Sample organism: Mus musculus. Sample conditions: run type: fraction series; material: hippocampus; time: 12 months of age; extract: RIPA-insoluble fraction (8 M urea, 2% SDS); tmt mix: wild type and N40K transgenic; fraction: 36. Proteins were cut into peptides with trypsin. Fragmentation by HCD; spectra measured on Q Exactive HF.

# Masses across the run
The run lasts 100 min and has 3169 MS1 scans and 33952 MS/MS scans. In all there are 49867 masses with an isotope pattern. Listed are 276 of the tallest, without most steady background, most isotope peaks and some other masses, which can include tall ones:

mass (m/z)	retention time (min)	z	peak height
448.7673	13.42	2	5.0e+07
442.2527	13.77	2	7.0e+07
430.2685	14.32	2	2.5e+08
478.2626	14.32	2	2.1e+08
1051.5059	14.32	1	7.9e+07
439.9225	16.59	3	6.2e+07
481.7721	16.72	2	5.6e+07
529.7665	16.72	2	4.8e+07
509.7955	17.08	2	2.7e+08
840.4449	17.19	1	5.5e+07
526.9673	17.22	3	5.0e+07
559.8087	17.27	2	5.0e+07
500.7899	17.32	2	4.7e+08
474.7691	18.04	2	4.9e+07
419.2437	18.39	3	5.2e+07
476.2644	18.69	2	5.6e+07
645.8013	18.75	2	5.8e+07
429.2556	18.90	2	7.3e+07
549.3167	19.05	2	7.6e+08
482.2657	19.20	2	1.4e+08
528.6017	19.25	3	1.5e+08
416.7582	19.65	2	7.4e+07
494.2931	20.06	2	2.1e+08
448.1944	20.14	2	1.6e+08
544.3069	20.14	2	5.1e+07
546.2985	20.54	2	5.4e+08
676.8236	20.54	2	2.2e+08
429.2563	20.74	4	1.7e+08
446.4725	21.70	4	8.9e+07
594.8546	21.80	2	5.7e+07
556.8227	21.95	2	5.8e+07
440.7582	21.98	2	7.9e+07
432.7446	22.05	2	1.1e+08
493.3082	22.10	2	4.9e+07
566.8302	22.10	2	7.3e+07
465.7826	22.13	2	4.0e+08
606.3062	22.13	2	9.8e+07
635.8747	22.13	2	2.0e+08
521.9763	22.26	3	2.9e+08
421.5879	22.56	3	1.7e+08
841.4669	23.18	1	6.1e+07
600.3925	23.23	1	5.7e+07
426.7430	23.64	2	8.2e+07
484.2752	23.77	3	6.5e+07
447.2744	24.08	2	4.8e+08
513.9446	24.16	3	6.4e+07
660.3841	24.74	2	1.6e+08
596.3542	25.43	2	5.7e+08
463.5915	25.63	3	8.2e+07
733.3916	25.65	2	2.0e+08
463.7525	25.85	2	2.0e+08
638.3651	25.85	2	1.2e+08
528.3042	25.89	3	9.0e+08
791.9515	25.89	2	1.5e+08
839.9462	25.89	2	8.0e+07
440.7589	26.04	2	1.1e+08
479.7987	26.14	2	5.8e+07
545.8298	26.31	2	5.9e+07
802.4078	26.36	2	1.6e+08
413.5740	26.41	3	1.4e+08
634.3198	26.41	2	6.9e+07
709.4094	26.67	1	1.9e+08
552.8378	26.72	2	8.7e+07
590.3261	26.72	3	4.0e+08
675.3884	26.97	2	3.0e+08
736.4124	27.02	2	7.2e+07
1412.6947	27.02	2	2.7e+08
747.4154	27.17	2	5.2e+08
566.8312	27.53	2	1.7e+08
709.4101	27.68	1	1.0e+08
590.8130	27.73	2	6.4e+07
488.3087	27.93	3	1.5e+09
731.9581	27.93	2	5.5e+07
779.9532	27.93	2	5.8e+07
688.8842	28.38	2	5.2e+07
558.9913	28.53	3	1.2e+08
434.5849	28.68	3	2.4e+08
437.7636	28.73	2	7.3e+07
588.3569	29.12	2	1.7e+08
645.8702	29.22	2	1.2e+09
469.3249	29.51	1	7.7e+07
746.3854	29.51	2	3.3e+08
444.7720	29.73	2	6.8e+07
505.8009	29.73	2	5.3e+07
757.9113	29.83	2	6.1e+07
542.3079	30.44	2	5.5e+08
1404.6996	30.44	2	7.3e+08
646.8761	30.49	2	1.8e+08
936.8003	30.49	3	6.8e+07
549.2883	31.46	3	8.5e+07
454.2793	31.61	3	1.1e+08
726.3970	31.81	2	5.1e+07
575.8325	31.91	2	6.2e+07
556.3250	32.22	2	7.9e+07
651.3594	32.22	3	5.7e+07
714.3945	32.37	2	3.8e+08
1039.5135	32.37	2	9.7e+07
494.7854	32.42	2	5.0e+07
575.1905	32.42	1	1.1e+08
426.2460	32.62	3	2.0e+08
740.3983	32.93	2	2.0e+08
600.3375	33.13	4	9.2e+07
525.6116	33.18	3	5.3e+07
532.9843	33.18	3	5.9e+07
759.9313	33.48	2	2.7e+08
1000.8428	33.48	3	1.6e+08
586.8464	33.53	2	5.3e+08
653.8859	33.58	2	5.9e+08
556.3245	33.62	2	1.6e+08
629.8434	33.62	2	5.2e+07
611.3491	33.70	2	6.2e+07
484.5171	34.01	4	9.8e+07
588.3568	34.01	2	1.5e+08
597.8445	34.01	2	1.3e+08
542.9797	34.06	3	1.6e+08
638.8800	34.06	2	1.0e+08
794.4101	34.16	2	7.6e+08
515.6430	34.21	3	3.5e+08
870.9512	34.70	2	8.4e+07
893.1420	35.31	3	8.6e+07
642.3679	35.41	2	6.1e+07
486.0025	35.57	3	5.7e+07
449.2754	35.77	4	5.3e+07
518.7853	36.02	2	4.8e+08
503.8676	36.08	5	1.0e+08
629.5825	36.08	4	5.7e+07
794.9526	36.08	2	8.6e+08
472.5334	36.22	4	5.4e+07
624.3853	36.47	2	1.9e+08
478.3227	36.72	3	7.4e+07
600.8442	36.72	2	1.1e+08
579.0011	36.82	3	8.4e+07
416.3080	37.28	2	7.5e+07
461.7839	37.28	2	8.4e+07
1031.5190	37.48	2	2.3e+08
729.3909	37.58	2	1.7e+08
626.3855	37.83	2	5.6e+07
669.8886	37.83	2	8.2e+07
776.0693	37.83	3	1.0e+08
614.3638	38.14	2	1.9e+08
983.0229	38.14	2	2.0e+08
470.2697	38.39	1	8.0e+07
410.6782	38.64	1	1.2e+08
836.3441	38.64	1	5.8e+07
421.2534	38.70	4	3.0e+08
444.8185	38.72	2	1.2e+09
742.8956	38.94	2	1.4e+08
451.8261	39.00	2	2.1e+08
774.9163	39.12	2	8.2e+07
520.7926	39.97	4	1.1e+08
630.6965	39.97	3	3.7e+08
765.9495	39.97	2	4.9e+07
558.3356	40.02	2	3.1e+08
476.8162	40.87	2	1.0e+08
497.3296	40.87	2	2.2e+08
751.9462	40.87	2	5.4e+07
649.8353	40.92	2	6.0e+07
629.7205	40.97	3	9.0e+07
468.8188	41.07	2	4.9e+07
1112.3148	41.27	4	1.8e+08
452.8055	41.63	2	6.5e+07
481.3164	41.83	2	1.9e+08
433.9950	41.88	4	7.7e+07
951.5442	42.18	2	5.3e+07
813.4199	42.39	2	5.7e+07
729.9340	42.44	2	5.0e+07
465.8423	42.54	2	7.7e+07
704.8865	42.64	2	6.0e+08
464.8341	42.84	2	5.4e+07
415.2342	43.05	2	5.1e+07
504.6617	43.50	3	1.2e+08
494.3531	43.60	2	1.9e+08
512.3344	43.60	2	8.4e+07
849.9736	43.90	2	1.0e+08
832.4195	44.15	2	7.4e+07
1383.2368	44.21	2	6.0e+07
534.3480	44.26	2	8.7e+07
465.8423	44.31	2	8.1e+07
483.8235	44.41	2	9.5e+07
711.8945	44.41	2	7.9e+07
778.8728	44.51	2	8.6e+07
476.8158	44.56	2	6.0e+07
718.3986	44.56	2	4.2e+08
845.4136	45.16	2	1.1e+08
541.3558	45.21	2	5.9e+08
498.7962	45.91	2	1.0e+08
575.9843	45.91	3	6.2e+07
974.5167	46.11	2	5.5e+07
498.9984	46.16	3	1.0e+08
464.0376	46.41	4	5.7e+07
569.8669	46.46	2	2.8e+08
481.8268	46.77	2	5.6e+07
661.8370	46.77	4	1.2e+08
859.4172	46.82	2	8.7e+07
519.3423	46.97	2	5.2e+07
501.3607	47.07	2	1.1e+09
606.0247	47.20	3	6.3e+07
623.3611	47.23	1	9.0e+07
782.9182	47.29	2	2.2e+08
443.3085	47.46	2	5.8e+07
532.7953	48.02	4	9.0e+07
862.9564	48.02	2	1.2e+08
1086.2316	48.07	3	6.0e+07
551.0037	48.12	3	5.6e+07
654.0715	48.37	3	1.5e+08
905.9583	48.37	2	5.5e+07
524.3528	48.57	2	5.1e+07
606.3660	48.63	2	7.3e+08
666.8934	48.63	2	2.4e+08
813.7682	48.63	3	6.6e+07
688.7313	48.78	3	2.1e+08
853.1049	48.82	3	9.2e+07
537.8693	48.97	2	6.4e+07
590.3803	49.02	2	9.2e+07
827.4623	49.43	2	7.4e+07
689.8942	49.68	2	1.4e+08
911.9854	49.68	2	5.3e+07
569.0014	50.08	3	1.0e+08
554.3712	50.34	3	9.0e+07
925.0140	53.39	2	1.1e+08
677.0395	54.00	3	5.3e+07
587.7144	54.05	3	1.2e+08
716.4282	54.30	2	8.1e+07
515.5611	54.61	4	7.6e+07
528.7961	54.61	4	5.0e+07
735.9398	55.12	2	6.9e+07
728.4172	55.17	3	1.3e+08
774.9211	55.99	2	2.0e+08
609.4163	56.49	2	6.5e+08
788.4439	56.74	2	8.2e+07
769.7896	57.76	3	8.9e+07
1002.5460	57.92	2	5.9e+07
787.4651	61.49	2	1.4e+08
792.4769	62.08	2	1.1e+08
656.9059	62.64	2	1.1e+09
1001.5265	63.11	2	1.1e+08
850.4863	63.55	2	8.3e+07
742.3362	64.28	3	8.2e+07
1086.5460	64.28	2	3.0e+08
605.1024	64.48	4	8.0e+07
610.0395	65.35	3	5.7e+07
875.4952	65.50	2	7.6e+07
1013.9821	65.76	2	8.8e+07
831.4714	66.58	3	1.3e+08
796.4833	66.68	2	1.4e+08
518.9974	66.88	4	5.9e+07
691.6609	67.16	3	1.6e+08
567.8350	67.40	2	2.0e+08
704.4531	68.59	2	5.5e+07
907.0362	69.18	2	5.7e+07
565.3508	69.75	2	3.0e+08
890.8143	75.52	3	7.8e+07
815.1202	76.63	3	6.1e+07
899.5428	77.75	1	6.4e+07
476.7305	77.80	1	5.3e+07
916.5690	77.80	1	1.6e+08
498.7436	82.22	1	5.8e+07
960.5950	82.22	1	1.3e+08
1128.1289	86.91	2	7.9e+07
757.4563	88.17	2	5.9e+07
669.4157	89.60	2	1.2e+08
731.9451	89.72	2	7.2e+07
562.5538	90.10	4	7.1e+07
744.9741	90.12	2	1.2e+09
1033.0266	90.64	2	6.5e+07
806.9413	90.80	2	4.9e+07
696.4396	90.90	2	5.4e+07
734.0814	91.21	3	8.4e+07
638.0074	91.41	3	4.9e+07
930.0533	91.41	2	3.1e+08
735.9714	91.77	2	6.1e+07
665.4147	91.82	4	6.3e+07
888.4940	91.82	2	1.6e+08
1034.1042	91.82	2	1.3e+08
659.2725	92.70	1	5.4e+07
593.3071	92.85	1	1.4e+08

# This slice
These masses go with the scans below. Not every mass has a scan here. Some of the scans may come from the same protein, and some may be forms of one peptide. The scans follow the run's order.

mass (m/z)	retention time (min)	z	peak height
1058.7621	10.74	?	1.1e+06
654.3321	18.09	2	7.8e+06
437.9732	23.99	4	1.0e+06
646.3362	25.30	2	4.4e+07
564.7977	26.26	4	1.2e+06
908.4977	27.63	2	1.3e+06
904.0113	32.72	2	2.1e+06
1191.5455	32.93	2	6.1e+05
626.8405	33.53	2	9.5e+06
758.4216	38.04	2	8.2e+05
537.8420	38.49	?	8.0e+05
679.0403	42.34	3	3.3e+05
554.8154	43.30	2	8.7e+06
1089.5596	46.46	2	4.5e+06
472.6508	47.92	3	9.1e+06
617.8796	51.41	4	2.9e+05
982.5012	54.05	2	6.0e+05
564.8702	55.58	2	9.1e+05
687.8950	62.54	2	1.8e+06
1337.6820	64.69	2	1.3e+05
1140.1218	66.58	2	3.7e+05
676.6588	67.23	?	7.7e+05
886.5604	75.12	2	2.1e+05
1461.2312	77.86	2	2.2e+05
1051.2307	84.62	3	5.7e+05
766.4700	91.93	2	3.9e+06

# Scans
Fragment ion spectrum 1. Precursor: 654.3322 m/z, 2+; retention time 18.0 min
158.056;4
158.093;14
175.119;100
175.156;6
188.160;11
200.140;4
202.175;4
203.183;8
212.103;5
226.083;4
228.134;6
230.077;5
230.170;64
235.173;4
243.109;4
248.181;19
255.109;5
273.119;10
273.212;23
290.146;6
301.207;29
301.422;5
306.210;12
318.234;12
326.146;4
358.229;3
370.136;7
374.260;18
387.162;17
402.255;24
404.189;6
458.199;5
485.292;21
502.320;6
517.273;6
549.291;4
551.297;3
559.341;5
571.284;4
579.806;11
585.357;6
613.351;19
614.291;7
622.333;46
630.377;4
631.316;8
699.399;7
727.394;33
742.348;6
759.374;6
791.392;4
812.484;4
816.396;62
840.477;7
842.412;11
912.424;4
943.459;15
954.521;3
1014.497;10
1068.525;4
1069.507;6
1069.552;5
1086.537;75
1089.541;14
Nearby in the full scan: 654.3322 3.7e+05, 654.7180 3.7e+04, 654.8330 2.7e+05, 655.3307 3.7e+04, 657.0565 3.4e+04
Peak labels:
175.119	y1 +R
290.146	y2 +D
404.189	y3 +N
517.273	y4 +L
631.316	y5 +N
759.374	y6 +Q
301.207	b1 +(+229.16)-A
402.255	b2 +T
549.291	b3 +M(+15.99)
791.392	b5 +QN
158.093	y1-NH3
273.119	y2-NH3
387.162	y3-NH3
614.291	y5-NH3
742.348	y6-NH3
842.412	y7-CH4SO
943.459	y8-CH4SO
485.292	b3-CH4SO
613.351	b4-CH4SO
727.394	b5-CH4SO
840.477	b6-CH4SO
954.521	b7-CH4SO
1069.552	b8-CH4SO
273.212	a1
374.260	a2
622.333	precursor-CH4SO++
230.170	cleaved tag
Best candidate: (+229.16)-ATM(+15.99)QNLNDR [99%]

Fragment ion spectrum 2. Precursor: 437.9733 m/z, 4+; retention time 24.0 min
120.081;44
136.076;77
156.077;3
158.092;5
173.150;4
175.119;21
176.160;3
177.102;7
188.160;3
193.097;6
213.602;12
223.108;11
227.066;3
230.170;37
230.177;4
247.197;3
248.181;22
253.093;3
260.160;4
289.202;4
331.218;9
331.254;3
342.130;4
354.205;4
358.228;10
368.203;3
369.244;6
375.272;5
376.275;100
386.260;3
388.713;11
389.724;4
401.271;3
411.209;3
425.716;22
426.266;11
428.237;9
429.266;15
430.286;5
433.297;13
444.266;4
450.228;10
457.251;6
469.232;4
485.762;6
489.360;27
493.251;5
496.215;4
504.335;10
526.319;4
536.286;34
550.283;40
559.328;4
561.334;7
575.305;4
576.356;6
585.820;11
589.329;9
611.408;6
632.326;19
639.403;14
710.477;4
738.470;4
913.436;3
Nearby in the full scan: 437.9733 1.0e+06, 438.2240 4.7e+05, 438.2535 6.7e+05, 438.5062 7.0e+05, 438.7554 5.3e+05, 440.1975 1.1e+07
Peak labels:
175.119	y1 +R
331.218	y2 +R
450.228	y7++
368.203	b4++
425.716	b5++ +D
469.232	b6++ +S
158.092	y1-NH3
428.237	y3-NH3
575.305	y4-NH3
632.326	y5-NH3
426.266	b2-NH3
589.329	b3-NH3
120.081	imm(F)
136.076	imm(Y)
230.170	cleaved tag
Best candidate: (+229.16)-RGYEDSYGFNRR [90%]

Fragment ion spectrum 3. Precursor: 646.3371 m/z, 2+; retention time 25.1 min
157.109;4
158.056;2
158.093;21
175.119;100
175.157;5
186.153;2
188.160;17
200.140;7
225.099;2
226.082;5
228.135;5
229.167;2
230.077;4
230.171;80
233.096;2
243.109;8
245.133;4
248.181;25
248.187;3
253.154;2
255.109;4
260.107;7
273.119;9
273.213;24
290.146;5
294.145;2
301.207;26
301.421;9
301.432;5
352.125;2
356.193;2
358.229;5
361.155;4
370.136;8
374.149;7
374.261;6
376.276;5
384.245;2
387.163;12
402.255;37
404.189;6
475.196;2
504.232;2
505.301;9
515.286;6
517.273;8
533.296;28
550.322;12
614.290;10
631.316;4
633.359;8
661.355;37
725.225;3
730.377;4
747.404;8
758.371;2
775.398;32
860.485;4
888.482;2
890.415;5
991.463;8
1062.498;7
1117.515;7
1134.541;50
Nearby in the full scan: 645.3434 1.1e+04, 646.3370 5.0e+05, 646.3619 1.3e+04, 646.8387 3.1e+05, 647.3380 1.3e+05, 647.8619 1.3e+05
Compared with scan 1, this peptide measures about 15.99 Da lighter. Recurring here: that scan's b1, b2, y1, y2, y3, y4 and y5. Moved by the same mass: that scan's b3 to 533.296, b5 to 775.398.
Peak labels:
175.119	y1 +R
290.146	y2 +D
404.189	y3 +N
517.273	y4 +L
631.316	y5 +N
890.415	y7 +MQ
991.463	y8 +T
301.207	b1 +(+229.16)-A
402.255	b2 +T
533.296	b3 +M
661.355	b4 +Q
775.398	b5 +N
888.482	b6 +L
157.109	y1-H2O
158.093	y1-NH3
273.119	y2-NH3
387.163	y3-NH3
614.290	y5-NH3
384.245	b2-H2O
515.286	b3-H2O
758.371	b5-NH3
273.213	a1
374.261	a2
505.301	a3
633.359	a4
747.404	a5
860.485	a6
200.140	NL-CO internal
228.135	NL internal
230.077	ND internal
233.096	TM internal
243.109	QN internal
260.107	MQ internal
356.193	QNL internal
361.155	TMQ internal
374.149	MQN internal
475.196	TMQN internal
230.171	cleaved tag
Best candidate: (+229.16)-ATMQNLNDR [99%]

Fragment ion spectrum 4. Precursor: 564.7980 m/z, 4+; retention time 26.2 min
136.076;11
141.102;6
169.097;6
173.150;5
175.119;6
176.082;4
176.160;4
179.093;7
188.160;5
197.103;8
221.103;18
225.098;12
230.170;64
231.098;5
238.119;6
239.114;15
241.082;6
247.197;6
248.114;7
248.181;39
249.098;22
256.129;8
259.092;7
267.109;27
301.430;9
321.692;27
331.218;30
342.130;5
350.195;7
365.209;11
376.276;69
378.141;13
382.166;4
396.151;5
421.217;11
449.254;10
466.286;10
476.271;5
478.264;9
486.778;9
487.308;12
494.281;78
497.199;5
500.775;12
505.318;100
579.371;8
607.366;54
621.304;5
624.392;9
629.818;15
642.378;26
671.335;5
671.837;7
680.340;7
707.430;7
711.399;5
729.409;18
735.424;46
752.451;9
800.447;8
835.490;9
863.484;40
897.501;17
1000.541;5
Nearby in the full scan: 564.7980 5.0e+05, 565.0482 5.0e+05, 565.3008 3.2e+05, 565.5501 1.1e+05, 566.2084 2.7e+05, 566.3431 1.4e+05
Peak labels:
376.276	y1 +K(+229.16)
505.318	y2 +E
642.378	y3 +H
321.692	y3++
729.409	y4 +S
365.209	y4++
800.447	y5 +A
897.501	y6 +P
449.254	y6++
331.218	b1 +(+229.16)-T
494.281	b2 +Y
607.366	b3 +L
735.424	b4 +Q
863.484	b5 +Q
1000.541	b6 +H
500.775	b6++
629.818	b8++ +EE
680.340	b9++ +T
487.308	y2-H2O
711.399	y4-H2O
476.271	b2-H2O
621.304	b8-NH3++
671.335	b9-H2O++
466.286	a2
579.371	a3
707.430	a4
835.490	a5
141.102	PA-CO internal
169.097	PA internal
197.103	SH-CO internal
225.098	SH internal
231.098	ET internal
238.119	PAS-H2O internal
239.114	HE-CO internal
241.082	EE-H2O internal
249.098	HE-H2O internal
256.129	PAS internal
259.092	EE internal
267.109	HE internal
378.141	HEE-H2O internal
396.151	HEE internal
497.199	HEET internal
136.076	imm(Y)
230.170	cleaved tag
671.837	b9-H2O++ isotope
Best candidate: (+229.16)-TYLQQHEETPASHEK(+229.16) [99%]

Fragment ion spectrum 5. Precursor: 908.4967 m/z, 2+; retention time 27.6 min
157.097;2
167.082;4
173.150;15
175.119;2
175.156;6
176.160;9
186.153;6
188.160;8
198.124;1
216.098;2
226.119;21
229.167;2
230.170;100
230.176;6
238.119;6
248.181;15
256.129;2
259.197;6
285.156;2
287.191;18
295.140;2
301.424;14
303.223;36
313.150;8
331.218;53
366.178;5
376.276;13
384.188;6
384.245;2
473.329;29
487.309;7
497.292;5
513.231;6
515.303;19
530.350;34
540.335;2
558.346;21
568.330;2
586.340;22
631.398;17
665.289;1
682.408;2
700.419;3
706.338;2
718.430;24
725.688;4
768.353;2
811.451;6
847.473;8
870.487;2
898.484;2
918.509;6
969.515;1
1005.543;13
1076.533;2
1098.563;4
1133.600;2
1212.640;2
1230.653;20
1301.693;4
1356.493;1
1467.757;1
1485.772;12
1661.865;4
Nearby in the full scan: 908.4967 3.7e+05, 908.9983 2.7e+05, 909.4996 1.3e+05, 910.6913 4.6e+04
Peak labels:
376.276	y1 +K(+229.16)
473.329	y2 +P
530.350	y3 +G
631.398	y4 +T
718.430	y5 +S
847.473	y6 +E
918.509	y7 +A
1005.543	y8 +S
1133.600	y9 +Q
1230.653	y10 +P
1301.693	y11 +A
1485.772	y13 +PS
331.218	b1 +(+229.16)-T
515.303	b3 +PS
586.340	b4 +A
811.451	b6 +PQ
898.484	b7 +S
969.515	b8 +A
1098.563	b9 +E
700.419	y5-H2O
1212.640	y10-H2O
1467.757	y13-H2O
497.292	b3-H2O
568.330	b4-H2O
303.223	a1
487.309	a3
558.346	a4
870.487	a7
198.124	PQ-CO internal
216.098	QS internal
226.119	PQ internal
238.119	PSA-H2O internal
256.129	PSA internal
295.140	PQS-H2O internal
313.150	PQS internal
384.188	SAPQ internal
513.231	PQSAE internal
230.170	cleaved tag
Best candidate: (+229.16)-TPSAPQSAESTGPK(+229.16) [99%]

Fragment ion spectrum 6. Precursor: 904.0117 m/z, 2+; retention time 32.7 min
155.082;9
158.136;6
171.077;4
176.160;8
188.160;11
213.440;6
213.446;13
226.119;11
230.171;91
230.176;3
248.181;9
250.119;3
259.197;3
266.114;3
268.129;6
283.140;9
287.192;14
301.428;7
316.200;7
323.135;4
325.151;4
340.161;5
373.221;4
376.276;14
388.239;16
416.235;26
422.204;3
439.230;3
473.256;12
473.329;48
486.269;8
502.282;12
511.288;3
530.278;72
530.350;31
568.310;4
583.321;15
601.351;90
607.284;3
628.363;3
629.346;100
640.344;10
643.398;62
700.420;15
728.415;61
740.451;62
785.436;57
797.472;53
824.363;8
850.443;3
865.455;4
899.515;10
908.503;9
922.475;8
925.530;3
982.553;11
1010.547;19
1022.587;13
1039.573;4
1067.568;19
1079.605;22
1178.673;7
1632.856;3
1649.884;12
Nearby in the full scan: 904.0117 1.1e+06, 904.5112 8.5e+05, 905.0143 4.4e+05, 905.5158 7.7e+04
Peak labels:
376.276	y1 +K(+229.16)
473.329	y2 +P
530.350	y3 +G
643.398	y4 +P(+15.99)
740.451	y5 +P
797.472	y6 +G
925.530	y7 +Q
1022.587	y8 +P
1079.605	y9 +G
1178.673	y10 +V
287.192	b1 +(+229.16)-G
416.235	b2 +E
473.256	b3 +G
530.278	b4 +G
629.346	b5 +V
728.415	b6 +V
785.436	b7 +G
1010.547	b9 +PQ
1067.568	b10 +G
908.503	y7-NH3
259.197	a1
388.239	a2
502.282	a4
601.351	a5
700.420	a6
982.553	a9
1039.573	a10
155.082	GP internal
171.077	P(+15.99)G internal
226.119	PQ internal
268.129	GPP(+15.99) internal
283.140	GPQ internal
325.151	GPP(+15.99)G internal
340.161	GPQG internal
230.171	cleaved tag
Best candidate: (+229.16)-GEGGVVGPQGPP(+15.99)GPK(+229.16) [90%]

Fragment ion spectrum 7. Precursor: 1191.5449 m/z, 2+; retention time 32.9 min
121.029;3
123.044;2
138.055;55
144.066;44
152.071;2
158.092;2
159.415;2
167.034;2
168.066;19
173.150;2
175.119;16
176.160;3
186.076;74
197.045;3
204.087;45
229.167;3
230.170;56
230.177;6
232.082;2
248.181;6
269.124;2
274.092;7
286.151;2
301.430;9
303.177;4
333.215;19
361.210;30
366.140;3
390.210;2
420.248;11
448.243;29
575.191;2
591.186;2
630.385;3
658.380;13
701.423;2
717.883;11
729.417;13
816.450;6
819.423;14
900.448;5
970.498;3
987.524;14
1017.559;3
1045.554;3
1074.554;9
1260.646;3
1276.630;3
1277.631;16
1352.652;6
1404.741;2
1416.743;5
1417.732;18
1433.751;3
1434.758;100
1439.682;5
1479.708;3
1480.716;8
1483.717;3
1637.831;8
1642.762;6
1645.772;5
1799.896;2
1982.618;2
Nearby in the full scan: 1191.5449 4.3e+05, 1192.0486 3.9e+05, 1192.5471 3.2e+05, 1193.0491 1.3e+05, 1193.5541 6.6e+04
Peak labels: nothing assigned
Best candidate: no reliable match

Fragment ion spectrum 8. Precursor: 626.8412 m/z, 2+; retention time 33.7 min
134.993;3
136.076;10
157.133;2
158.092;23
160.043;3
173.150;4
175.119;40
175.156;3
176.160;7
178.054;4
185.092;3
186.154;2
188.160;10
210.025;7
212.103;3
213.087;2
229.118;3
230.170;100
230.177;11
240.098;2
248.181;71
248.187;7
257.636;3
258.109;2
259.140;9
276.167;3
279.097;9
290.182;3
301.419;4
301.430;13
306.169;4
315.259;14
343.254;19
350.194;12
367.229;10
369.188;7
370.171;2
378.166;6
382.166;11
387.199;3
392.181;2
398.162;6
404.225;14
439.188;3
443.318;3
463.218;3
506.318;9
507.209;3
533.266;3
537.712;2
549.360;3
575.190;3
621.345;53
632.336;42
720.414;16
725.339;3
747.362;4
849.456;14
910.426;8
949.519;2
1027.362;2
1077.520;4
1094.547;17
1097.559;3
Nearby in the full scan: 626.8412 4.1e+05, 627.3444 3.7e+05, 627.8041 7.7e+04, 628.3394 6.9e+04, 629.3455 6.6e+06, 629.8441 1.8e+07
Peak labels:
175.119	y1 +R
276.167	y2 +T
404.225	y3 +Q
533.266	y4 +E
632.336	y5 +V
747.362	y6 +D
910.426	y7 +Y
343.254	b1 +(+229.16)-I
506.318	b2 +Y
621.345	b3 +D
720.414	b4 +V
849.456	b5 +E
158.092	y1-NH3
259.140	y2-NH3
387.199	y3-NH3
315.259	a1
229.118	VE internal
240.098	EQ-H2O internal
258.109	EQ internal
279.097	YD internal
378.166	YDV internal
507.209	YDVE internal
136.076	imm(Y)
230.170	cleaved tag
Best candidate: (+229.16)-IYDVEQTR [99%]

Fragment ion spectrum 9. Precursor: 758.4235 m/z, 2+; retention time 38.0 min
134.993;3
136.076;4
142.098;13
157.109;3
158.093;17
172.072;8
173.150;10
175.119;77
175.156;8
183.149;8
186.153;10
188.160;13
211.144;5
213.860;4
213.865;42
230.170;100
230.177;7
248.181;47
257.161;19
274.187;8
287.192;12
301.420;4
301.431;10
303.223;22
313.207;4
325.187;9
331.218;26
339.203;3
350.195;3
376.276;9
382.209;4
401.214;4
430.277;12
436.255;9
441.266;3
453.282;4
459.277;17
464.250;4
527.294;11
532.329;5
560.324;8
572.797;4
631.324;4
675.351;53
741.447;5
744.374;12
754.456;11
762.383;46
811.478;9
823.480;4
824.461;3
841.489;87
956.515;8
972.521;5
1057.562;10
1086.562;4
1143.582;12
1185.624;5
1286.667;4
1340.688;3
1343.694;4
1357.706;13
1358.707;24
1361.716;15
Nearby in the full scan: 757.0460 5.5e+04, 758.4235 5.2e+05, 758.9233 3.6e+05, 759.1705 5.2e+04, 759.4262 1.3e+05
Peak labels:
175.119	y1 +R
274.187	y2 +V
430.277	y4 +GV
754.456	y7 +PLN
841.489	y8 +S
956.515	y9 +D
1057.562	y10 +T
1185.624	y11 +Q
331.218	b1 +(+229.16)-T
459.277	b2 +Q
560.324	b3 +T
675.351	b4 +D
762.383	b5 +S
972.521	b7 +PL
1086.562	b8 +N
1143.582	b9 +G
157.109	y1-H2O
158.093	y1-NH3
257.161	y2-NH3
527.294	y5-NH3
823.480	y8-H2O
824.461	y8-NH3
441.266	b2-H2O
744.374	b5-H2O
303.223	a1
532.329	a3
172.072	NG internal
183.149	PL-CO internal
211.144	PL internal
325.187	PLN internal
382.209	PLNG internal
230.170	cleaved tag
Best candidate: (+229.16)-TQTDSPLNGVVR [99%]

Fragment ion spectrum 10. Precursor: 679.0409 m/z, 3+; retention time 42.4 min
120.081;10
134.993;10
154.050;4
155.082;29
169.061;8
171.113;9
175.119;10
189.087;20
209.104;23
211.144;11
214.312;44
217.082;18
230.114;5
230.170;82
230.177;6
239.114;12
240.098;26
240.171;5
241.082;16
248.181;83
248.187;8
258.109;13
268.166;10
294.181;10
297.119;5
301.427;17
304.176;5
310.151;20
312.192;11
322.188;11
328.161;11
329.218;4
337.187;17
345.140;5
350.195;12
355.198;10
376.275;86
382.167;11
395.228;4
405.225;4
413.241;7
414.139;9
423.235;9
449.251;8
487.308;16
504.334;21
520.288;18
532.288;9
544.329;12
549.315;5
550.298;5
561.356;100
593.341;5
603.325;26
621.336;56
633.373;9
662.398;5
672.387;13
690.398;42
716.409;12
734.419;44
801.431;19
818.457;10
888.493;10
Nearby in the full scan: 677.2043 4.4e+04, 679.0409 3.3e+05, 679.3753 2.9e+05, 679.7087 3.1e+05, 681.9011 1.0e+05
Peak labels:
376.275	y1 +K(+229.16)
504.334	y2 +Q
561.356	y3 +G
690.398	y4 +E
818.457	y5 +Q
312.192	b3 +TPL
413.241	b4 +T
550.298	b5 +H
621.336	b6 +A
734.419	b7 +L
888.493	b9 +PG
487.308	y2-NH3
544.329	y3-NH3
672.387	y4-H2O
337.187	y4-NH3++
801.431	y5-NH3
294.181	b3-H2O
395.228	b4-H2O
532.288	b5-H2O
603.325	b6-H2O
716.409	b7-H2O
171.113	a2
593.341	a6
155.082	PG internal
189.087	SE-CO internal
209.104	HA internal
211.144	PL internal
217.082	SE internal
230.114	EQ-CO internal
239.114	TH internal
240.098	EQ-H2O internal
258.109	EQ internal
268.166	LPG internal
310.151	THA internal
322.188	HAL internal
345.140	SEQ internal
355.198	PGLS internal
423.235	LTHA internal
449.251	PLTH internal
520.288	PLTHA internal
633.373	PLTHAL internal
230.170	cleaved tag
Best candidate: TPLTHALPGLSEQEGQK(+229.16) [99%]

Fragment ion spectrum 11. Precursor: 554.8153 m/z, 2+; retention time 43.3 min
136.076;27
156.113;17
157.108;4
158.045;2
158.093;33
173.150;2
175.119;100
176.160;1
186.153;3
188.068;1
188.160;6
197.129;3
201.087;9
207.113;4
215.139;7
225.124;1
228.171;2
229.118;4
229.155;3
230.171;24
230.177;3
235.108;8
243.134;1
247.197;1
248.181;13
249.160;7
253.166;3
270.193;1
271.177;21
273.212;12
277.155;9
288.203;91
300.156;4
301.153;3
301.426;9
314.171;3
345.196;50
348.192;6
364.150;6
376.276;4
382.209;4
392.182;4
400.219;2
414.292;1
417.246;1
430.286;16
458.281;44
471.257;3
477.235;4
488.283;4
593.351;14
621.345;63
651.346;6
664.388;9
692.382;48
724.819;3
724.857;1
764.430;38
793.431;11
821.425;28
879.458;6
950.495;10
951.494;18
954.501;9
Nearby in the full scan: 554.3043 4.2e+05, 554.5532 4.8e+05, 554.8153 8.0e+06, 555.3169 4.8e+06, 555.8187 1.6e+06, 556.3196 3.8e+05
Peak labels:
175.119	y1 +R
288.203	y2 +L
417.246	y3 +E
488.283	y4 +A
651.346	y5 +Y
764.430	y6 +L
345.196	b1 +(+229.16)-D
458.281	b2 +L
621.345	b3 +Y
692.382	b4 +A
821.425	b5 +E
157.108	y1-H2O
158.093	y1-NH3
270.193	y2-H2O
271.177	y2-NH3
400.219	y3-NH3
471.257	y4-NH3
430.286	a2
593.351	a3
664.388	a4
793.431	a5
201.087	AE internal
207.113	YA-CO internal
215.139	EL-CO internal
225.124	EL-H2O internal
235.108	YA internal
243.134	EL internal
249.160	LY-CO internal
277.155	LY internal
314.171	AEL internal
348.192	LYA internal
364.150	YAE internal
477.235	LYAE internal
136.076	imm(Y)
230.171	cleaved tag
Best candidate: (+229.16)-DLYAELR [99%]

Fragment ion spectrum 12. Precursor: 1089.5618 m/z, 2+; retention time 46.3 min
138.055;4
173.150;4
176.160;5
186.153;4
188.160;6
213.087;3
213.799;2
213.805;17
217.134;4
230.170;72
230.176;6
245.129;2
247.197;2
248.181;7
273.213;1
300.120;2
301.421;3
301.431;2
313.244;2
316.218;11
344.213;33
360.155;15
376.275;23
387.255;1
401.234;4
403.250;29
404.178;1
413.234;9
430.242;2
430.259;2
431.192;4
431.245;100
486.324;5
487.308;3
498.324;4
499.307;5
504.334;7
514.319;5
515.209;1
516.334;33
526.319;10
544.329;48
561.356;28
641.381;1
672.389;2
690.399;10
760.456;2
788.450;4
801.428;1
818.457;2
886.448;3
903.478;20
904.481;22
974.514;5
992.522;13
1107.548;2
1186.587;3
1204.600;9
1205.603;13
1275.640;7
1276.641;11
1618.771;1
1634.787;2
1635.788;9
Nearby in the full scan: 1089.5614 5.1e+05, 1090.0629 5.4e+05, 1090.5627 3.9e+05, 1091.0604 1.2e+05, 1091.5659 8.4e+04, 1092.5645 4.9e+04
Peak labels:
376.275	y1 +K(+229.16)
504.334	y2 +Q
561.356	y3 +G
690.399	y4 +E
818.457	y5 +Q
992.522	y7 +SS
1107.548	y8 +D
1204.600	y9 +P
1275.640	y10 +A
1634.787	y13 +PFD
344.213	b1 +(+229.16)-N
431.245	b2 +S
544.329	b3 +L
641.381	b4 +P
788.450	b5 +F
903.478	b6 +D
974.514	b7 +A
1186.587	b9 +PD
486.324	y2-H2O
487.308	y2-NH3
672.389	y4-H2O
801.428	y5-NH3
413.234	b2-H2O
526.319	b3-H2O
886.448	b6-NH3
316.218	a1
403.250	a2
516.334	a3
760.456	a5
213.087	PD internal
217.134	PF-CO internal
245.129	PF internal
300.120	PDS internal
360.155	PFD internal
431.192	PFDA internal
515.209	PDSSQ internal
230.170	cleaved tag
904.481	b6 isotope
1205.603	y9 isotope
1276.641	y10 isotope
Best candidate: (+229.16)-NSLPFDAPDSSQEGQK(+229.16) [99%]

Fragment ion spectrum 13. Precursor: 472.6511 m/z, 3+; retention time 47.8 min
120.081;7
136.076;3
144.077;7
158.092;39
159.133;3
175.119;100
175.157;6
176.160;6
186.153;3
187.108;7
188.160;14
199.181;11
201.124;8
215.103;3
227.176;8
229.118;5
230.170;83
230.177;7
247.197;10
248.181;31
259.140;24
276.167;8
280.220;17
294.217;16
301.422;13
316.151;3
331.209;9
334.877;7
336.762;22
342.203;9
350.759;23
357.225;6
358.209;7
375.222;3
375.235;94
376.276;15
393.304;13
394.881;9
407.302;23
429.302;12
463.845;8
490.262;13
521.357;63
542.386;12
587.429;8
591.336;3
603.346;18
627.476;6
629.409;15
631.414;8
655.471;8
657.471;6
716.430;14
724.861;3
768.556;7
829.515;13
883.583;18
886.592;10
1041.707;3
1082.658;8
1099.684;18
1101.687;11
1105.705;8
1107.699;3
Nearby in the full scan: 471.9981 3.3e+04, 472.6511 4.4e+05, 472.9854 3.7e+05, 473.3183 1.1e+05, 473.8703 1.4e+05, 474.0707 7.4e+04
Peak labels:
175.119	y1 +R
276.167	y2 +T
375.235	y3 +V
490.262	y4 +D
603.346	y5 +I
716.430	y6 +I
829.515	y7 +L
587.429	b1 +(+229.16)-K(+229.16)
294.217	b1++
350.759	b2++ +L
407.302	b3++ +I
463.845	b4++ +I
1041.707	b5 +D
521.357	b5++
158.092	y1-NH3
259.140	y2-NH3
357.225	y3-H2O
358.209	y3-NH3
187.108	DV-CO internal
199.181	LI-CO internal
201.124	VT internal
215.103	DV internal
227.176	LI internal
229.118	ID internal
316.151	DVT internal
342.203	IID internal
230.170	cleaved tag
Best candidate: (+229.16)-K(+229.16)LIIDVTR [99%]

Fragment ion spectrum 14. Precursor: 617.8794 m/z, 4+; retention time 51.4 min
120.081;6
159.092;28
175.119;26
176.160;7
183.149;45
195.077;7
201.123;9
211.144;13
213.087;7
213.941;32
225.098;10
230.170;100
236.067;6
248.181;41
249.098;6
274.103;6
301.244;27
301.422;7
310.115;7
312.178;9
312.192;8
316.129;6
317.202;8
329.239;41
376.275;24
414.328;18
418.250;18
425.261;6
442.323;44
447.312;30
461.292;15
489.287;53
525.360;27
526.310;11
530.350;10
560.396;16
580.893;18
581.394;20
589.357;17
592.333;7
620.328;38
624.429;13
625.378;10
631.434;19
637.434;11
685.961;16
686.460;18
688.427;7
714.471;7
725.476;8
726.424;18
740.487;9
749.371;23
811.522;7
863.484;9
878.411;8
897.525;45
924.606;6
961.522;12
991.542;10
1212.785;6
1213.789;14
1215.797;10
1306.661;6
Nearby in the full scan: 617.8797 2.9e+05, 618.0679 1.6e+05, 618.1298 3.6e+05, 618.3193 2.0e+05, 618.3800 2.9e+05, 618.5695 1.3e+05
Peak labels:
376.275	y1 +K(+229.16)
447.312	y2 +A
560.396	y3 +I
631.434	y4 +A
580.893	y7++ +TAK(+229.16)
637.434	y8++ +I
685.961	y9++ +P
329.239	b1 +(+229.16)-V
442.323	b2 +I
589.357	b3 +M(+15.99)
688.427	b4 +V
961.522	b7 +TGD
525.360	b3-CH4SO
624.429	b4-CH4SO
725.476	b5-CH4SO
897.525	b7-CH4SO
301.244	a1
414.328	a2
274.103	TGD internal
310.115	GDH internal
312.192	PIT internal
530.350	TAK(+229.16) internal
740.487	PITAK(+229.16) internal
811.522	PITAK(+229.16)A internal
230.170	cleaved tag
581.394	y7++ isotope
686.460	y9++ isotope
Best candidate: (+229.16)-VIM(+15.99)VTGDHPITAK(+229.16)AIAK(+229.16) [99%]
Probably co-isolated: (+229.16)-STAMEETAIWEQHTVTLHR [z=4] - y1 175.119, y2 312.178, b2 418.250, y3 425.261, b3 489.287, y4 526.310, b4 620.328, y5 625.378, y6 726.424, b5 749.371, y7 863.484, b6 878.411, y8 991.542, y10 1306.661

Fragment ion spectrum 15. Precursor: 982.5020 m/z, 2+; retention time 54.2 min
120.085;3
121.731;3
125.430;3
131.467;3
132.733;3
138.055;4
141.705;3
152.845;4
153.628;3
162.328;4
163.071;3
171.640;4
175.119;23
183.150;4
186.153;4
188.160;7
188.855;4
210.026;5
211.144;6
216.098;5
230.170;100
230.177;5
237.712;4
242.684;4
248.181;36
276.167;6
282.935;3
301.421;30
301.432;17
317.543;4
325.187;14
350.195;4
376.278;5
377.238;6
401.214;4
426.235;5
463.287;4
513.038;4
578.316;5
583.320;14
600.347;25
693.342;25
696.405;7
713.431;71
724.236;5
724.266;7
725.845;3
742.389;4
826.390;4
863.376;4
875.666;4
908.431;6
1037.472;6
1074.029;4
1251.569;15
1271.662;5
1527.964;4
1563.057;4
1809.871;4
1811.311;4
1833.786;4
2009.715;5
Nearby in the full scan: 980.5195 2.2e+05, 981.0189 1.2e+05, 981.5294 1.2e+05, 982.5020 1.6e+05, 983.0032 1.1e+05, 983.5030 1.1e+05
Peak labels:
175.119	y1 +R
276.167	y2 +T
600.347	y5 +PLN
713.431	y6 +I
1271.662	y11
377.238	b1 +(+229.16)-F
578.316	b3 +NS
693.342	b4 +D
908.431	b6 +TN
1037.472	b7 +E
1251.569	b9 +VD
583.320	y5-NH3
696.405	y6-NH3
463.287	a2
325.187	PLN internal
426.235	PLNT internal
230.170	cleaved tag
Best candidate: (+229.16)-FNSDTNEVDIPLNTR [99%]

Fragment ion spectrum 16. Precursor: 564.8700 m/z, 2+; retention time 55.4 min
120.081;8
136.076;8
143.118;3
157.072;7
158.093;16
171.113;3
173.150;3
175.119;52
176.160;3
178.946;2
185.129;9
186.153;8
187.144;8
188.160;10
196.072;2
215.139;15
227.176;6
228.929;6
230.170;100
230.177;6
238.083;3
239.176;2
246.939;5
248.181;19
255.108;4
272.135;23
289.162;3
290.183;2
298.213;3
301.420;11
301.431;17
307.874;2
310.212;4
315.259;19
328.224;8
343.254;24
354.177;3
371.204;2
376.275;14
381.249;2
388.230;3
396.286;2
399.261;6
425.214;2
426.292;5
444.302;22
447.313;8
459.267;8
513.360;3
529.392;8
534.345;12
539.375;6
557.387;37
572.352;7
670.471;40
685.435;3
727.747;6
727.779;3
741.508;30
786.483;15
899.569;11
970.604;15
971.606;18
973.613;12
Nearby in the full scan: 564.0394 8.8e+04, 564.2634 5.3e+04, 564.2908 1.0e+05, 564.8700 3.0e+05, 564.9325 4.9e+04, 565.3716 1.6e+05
Peak labels:
175.119	y1 +R
289.162	y2 +N
388.230	y3 +V
459.267	y4 +A
572.352	y5 +L
685.435	y6 +I
786.483	y7 +T
343.254	b1 +(+229.16)-L
444.302	b2 +T
557.387	b3 +I
670.471	b4 +L
741.508	b5 +A
158.093	y1-NH3
272.135	y2-NH3
371.204	y3-NH3
426.292	b2-H2O
539.375	b3-H2O
315.259	a1
529.392	a3
143.118	AV-CO internal
171.113	AV internal
185.129	LA internal
187.144	TI-CO internal
215.139	TI internal
227.176	IL internal
298.213	ILA internal
310.212	TIL-H2O internal
328.224	TIL internal
399.261	TILA internal
230.170	cleaved tag
Best candidate: (+229.16)-LTILAVNR [99%]

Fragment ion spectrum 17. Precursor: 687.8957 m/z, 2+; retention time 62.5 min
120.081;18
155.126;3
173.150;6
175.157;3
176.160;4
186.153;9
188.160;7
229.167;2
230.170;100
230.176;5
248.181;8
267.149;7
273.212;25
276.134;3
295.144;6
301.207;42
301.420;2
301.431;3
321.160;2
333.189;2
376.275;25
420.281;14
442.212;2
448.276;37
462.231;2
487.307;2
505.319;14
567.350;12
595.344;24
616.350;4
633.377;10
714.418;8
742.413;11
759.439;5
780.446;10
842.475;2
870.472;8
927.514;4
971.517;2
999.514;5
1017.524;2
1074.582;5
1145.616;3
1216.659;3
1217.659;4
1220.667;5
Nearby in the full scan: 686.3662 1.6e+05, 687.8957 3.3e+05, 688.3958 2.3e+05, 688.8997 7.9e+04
Peak labels:
376.275	y1 +K(+229.16)
505.319	y2 +E
633.377	y3 +Q
780.446	y4 +F
927.514	y5 +F
1074.582	y6 +F
301.207	b1 +(+229.16)-A
448.276	b2 +F
595.344	b3 +F
742.413	b4 +F
870.472	b5 +Q
999.514	b6 +E
487.307	y2-H2O
616.350	y3-NH3
273.212	a1
420.281	a2
567.350	a3
714.418	a4
842.475	a5
971.517	a6
267.149	FF-CO internal
276.134	FQ internal
295.144	FF internal
442.212	FFF internal
120.081	imm(F)
230.170	cleaved tag
Best candidate: (+229.16)-AFFFQEK(+229.16) [99%]

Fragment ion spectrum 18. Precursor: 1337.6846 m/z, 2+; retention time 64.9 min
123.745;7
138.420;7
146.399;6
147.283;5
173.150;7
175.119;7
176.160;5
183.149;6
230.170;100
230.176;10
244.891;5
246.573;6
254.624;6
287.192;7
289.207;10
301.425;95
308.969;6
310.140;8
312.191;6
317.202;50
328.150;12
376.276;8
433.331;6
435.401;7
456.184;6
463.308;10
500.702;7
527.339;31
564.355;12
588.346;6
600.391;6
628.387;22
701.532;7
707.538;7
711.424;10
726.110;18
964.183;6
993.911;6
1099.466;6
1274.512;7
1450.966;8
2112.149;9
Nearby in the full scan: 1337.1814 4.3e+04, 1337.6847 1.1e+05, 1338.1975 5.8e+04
Peak labels:
376.276	y1 +K(+229.16)
463.308	y2 +S
564.355	y3 +T
711.424	y4 +F
317.202	b1 +(+229.16)-S
527.339	b3 +PL
628.387	b4 +T
289.207	a1
600.391	a4
310.140	TPE-H2O internal
312.191	PLT internal
328.150	TPE internal
230.170	cleaved tag
Best candidate: (+229.16)-SPLTPETPSSEEVSYEFTSK(+229.16) as its M+1 isotope [90%]

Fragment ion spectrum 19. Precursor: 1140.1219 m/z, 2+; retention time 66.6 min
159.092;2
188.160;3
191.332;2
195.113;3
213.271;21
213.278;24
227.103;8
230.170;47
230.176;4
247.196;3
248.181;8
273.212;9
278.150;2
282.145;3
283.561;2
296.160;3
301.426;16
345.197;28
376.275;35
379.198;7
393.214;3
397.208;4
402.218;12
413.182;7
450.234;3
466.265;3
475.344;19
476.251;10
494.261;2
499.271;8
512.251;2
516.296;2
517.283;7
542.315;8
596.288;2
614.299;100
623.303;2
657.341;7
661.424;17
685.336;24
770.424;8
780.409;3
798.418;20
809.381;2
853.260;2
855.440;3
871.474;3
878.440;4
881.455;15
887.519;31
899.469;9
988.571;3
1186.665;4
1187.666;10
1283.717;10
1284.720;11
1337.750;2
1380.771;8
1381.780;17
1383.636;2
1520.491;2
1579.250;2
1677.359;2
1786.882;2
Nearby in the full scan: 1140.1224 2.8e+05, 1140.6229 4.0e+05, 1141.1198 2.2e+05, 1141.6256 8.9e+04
Peak labels:
376.275	y1 +K(+229.16)
475.344	y2 +V
661.424	y3 +W
887.519	y5 +PE
988.571	y6 +T
1186.665	y8 +PT
1283.717	y9 +P
1380.771	y10 +P
345.197	b1 +(+229.16)-D
402.218	b2 +G
499.271	b3 +P
614.299	b4 +N(+0.98)
685.336	b5 +A
798.418	b6 +L
899.469	b7 +T
596.288	b4-H2O
780.409	b6-H2O
881.455	b7-H2O
1786.882	b15-H2O
657.341	a5
770.424	a6
871.474	a7
195.113	PP internal
227.103	PE internal
278.150	TPP-H2O internal
296.160	TPP internal
393.214	TPPP internal
397.208	PN(+0.98)AL internal
413.182	PEW internal
494.261	PPPTT internal
512.251	PEWV internal
623.303	PPTTPE internal
159.092	imm(W)
230.170	cleaved tag
1284.720	y9 isotope
Best candidate: (+229.16)-DGPN(+0.98)ALTPPPTTPEWVK(+229.16) [99%]

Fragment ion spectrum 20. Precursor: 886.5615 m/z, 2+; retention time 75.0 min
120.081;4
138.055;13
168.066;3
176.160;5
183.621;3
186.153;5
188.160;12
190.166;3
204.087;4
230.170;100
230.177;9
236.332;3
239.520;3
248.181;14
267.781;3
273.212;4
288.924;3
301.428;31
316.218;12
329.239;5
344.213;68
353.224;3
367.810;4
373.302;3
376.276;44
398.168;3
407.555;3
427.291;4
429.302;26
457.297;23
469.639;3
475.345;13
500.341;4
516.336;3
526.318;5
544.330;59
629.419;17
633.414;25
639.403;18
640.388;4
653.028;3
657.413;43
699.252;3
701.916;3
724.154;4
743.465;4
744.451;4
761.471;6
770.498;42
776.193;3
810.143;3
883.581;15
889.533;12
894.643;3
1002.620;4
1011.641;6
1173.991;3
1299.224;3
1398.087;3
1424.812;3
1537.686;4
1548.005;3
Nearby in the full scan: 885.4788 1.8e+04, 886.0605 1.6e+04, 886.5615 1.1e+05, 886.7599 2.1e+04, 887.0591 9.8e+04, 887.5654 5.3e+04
Peak labels:
376.276	y1 +K(+229.16)
475.345	y2 +V
633.414	y4 +GT
761.471	y5 +Q
889.533	y6 +Q
1002.620	y7 +I
344.213	b1 +(+229.16)-N
457.297	b2 +I
544.330	b3 +S
657.413	b4 +L
770.498	b5 +L
883.581	b6 +I
1011.641	b7 +Q
743.465	y5-H2O
744.451	y5-NH3
526.318	b3-H2O
639.403	b4-H2O
640.388	b4-NH3
316.218	a1
429.302	a2
516.336	a3
629.419	a4
427.291	ISLL internal
230.170	cleaved tag
Best candidate: (+229.16)-NISLLIQQGTVK(+229.16) [99%]

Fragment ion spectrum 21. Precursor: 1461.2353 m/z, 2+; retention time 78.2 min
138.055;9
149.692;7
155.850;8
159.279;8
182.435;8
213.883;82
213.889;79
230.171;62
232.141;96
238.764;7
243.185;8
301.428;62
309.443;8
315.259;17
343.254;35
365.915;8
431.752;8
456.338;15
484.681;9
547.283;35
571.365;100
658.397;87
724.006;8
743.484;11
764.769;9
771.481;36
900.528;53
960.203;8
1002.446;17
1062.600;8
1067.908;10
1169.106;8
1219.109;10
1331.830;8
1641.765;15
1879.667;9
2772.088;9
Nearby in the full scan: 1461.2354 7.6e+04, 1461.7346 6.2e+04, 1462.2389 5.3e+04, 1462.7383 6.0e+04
Peak labels:
232.141	y2 +GR
547.283	y5 +TVD
1002.446	y9
1641.765	y16
343.254	b1 +(+229.16)-L
456.338	b2 +L
571.365	b3 +D
658.397	b4 +S
771.481	b5 +L
900.528	b6 +E
315.259	a1
743.484	a5
230.171	cleaved tag
Best candidate: (+229.16)-LLDSLEPPGEPGPSTSIPENDTVDGR [90%]

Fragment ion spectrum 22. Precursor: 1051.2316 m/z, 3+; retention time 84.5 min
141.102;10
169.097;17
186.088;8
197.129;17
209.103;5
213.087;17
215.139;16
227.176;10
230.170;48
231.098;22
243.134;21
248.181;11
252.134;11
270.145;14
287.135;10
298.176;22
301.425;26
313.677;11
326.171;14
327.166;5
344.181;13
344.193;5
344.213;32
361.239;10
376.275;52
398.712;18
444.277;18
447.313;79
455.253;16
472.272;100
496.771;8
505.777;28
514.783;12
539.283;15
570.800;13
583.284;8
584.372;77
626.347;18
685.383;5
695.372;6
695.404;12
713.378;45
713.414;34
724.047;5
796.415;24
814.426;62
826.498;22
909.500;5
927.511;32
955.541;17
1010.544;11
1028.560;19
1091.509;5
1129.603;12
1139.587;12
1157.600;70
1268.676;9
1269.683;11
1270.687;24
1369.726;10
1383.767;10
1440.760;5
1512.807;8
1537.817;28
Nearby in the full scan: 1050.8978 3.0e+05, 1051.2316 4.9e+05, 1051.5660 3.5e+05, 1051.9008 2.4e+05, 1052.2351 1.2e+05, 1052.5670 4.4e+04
Peak labels:
376.275	y1 +K(+229.16)
447.313	y2 +A
584.372	y3 +H
713.414	y4 +E
826.498	y5 +L
955.541	y6 +E
1268.676	y9 +GQQ
1369.726	y10 +T
1440.760	y11 +A
1537.817	y12 +P
344.213	b1 +(+229.16)-N
472.272	b2 +Q
626.347	b4 +PG
713.378	b5 +S
814.426	b6 +T
927.511	b7 +L
1028.560	b8 +T
1157.600	b9 +E
1270.687	b10 +I
1383.767	b11 +L
1512.807	b12 +E
695.404	y4-H2O
695.372	b5-H2O
796.415	b6-H2O
909.500	b7-H2O
1010.544	b8-H2O
1139.587	b9-H2O
444.277	a2
685.383	a5
1129.603	a9
141.102	PA-CO internal
169.097	PA internal
186.088	GQ internal
197.129	TL-H2O internal
209.103	HA internal
213.087	TE-H2O internal
215.139	TL internal
227.176	IL internal
231.098	TE internal
243.134	EI internal
252.134	TPA-H2O internal
270.145	TPA internal
287.135	TGQ internal
326.171	LTE-H2O internal
327.166	PATG internal
344.181	LTE internal
583.284	PATGQQ internal
230.170	cleaved tag
1269.683	y9 isotope
Best candidate: (+229.16)-NQPGSTLTEILETPATGQQELEHAK(+229.16) as its M+1 isotope [99%]

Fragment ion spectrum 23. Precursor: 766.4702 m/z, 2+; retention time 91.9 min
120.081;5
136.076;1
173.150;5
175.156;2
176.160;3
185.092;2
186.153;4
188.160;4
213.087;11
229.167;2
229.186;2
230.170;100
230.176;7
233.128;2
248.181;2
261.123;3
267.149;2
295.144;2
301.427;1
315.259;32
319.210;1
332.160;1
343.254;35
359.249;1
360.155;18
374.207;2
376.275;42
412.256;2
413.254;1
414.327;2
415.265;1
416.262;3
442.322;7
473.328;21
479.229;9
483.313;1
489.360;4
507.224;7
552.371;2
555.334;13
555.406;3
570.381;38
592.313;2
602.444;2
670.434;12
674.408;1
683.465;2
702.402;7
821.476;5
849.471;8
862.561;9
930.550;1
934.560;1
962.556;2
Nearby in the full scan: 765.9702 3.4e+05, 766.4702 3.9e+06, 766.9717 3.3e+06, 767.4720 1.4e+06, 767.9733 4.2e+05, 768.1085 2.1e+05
Peak labels:
376.275	y1 +K(+229.16)
473.328	y2 +P
570.381	y3 +P
683.465	y4 +I
343.254	b1 +(+229.16)-I
555.334	b3 +PD
702.402	b4 +F
849.471	b5 +F
962.556	b6 +I
359.249	y1-NH3
552.371	y3-H2O
315.259	a1
674.408	a4
821.476	a5
934.560	a6
185.092	PD-CO internal
213.087	PD internal
267.149	FF-CO internal
295.144	FF internal
360.155	PDF internal
507.224	PDFF internal
120.081	imm(F)
230.170	cleaved tag
Best candidate: (+229.16)-IPDFFIPPK(+229.16) [99%]

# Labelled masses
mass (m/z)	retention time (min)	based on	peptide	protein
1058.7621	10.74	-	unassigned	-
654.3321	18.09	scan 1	(+229.16)-ATM(+15.99)QNLNDR	Krt17 (or a close relative), a contaminant
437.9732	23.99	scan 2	(+229.16)-RGYEDSYGFNRR	Plekha7
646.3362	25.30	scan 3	(+229.16)-ATMQNLNDR	Krt17 (or a close relative), a contaminant
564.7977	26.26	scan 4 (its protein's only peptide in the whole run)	(+229.16)-TYLQQHEETPASHEK(+229.16)	Shroom2 (rests on one peptide)
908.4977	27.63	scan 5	(+229.16)-TPSAPQSAESTGPK(+229.16)	Ank3
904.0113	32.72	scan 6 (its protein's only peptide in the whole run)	(+229.16)-GEGGVVGPQGPP(+15.99)GPK(+229.16)	Col8a1 (rests on one peptide)
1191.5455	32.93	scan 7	unassigned	-
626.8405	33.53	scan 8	(+229.16)-IYDVEQTR	Iqgap2
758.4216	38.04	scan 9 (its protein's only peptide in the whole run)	(+229.16)-TQTDSPLNGVVR	Vcam1 (rests on one peptide)
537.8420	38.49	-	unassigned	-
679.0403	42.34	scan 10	TPLTHALPGLSEQEGQK(+229.16)	Gpc1
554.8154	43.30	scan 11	(+229.16)-DLYAELR	Gpc1
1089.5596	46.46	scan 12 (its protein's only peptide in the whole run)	(+229.16)-NSLPFDAPDSSQEGQK(+229.16)	Hycc2 (rests on one peptide)
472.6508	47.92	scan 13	(+229.16)-K(+229.16)LIIDVTR	Iqgap2
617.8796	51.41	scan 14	(+229.16)-VIM(+15.99)VTGDHPITAK(+229.16)AIAK(+229.16)	Atp1a3 (or a close relative)
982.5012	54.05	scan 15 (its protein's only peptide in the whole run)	(+229.16)-FNSDTNEVDIPLNTR	Bmpr1a (rests on one peptide)
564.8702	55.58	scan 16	(+229.16)-LTILAVNR	Lyst
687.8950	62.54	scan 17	(+229.16)-AFFFQEK(+229.16)	Plekha7
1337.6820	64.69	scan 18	(+229.16)-SPLTPETPSSEEVSYEFTSK(+229.16) as its M+1 isotope	Ank3
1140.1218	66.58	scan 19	(+229.16)-DGPN(+0.98)ALTPPPTTPEWVK(+229.16)	Atp1a3 (or a close relative)
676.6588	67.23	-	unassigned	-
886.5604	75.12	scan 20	(+229.16)-NISLLIQQGTVK(+229.16)	Lyst
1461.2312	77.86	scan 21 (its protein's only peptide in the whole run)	(+229.16)-LLDSLEPPGEPGPSTSIPENDTVDGR	Tfg (rests on one peptide)
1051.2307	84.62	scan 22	(+229.16)-NQPGSTLTEILETPATGQQELEHAK(+229.16) as its M+1 isotope	Iqgap2
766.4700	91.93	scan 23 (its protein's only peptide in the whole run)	(+229.16)-IPDFFIPPK(+229.16)	C2cd4c (rests on one peptide)

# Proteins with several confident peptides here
- Scans 2 and 17: 2 peptides of Pleckstrin homology domain-containing family A member 7 (Plekha7, Q3UIL6). These scans cover residues 326-337 and 796-802 of its 1118 residues.
- Scans 5 and 18: 2 peptides of 480-kDa ankyrinG (Ank3, W6PPR4). These scans cover residues 2127-2140 and 3145-3164 of its 4332 residues.
- Scans 8, 13 and 22: 3 peptides of Ras GTPase-activating-like protein IQGAP2 (Iqgap2, Q3UQ44). These scans cover residues 92-99 and 1305-1337 of its 1575 residues.
- Scans 10 and 11: 2 peptides of Glypican-1 (Gpc1, Q9QZF2). These scans cover residues 143-149 and 511-527 of its 557 residues.
- Scans 14 and 19: 2 peptides of Sodium/potassium-transporting ATPase subunit alpha-3 (Atp1a3, Q6PIC6). These scans cover residues 65-81 and 603-619 of its 1013 residues. Each could also come from a close relative.
- Scans 16 and 20: 2 peptides of Lysosomal-trafficking regulator (Lyst, P97412). These scans cover residues 1299-1310 and 2633-2640 of its 3788 residues.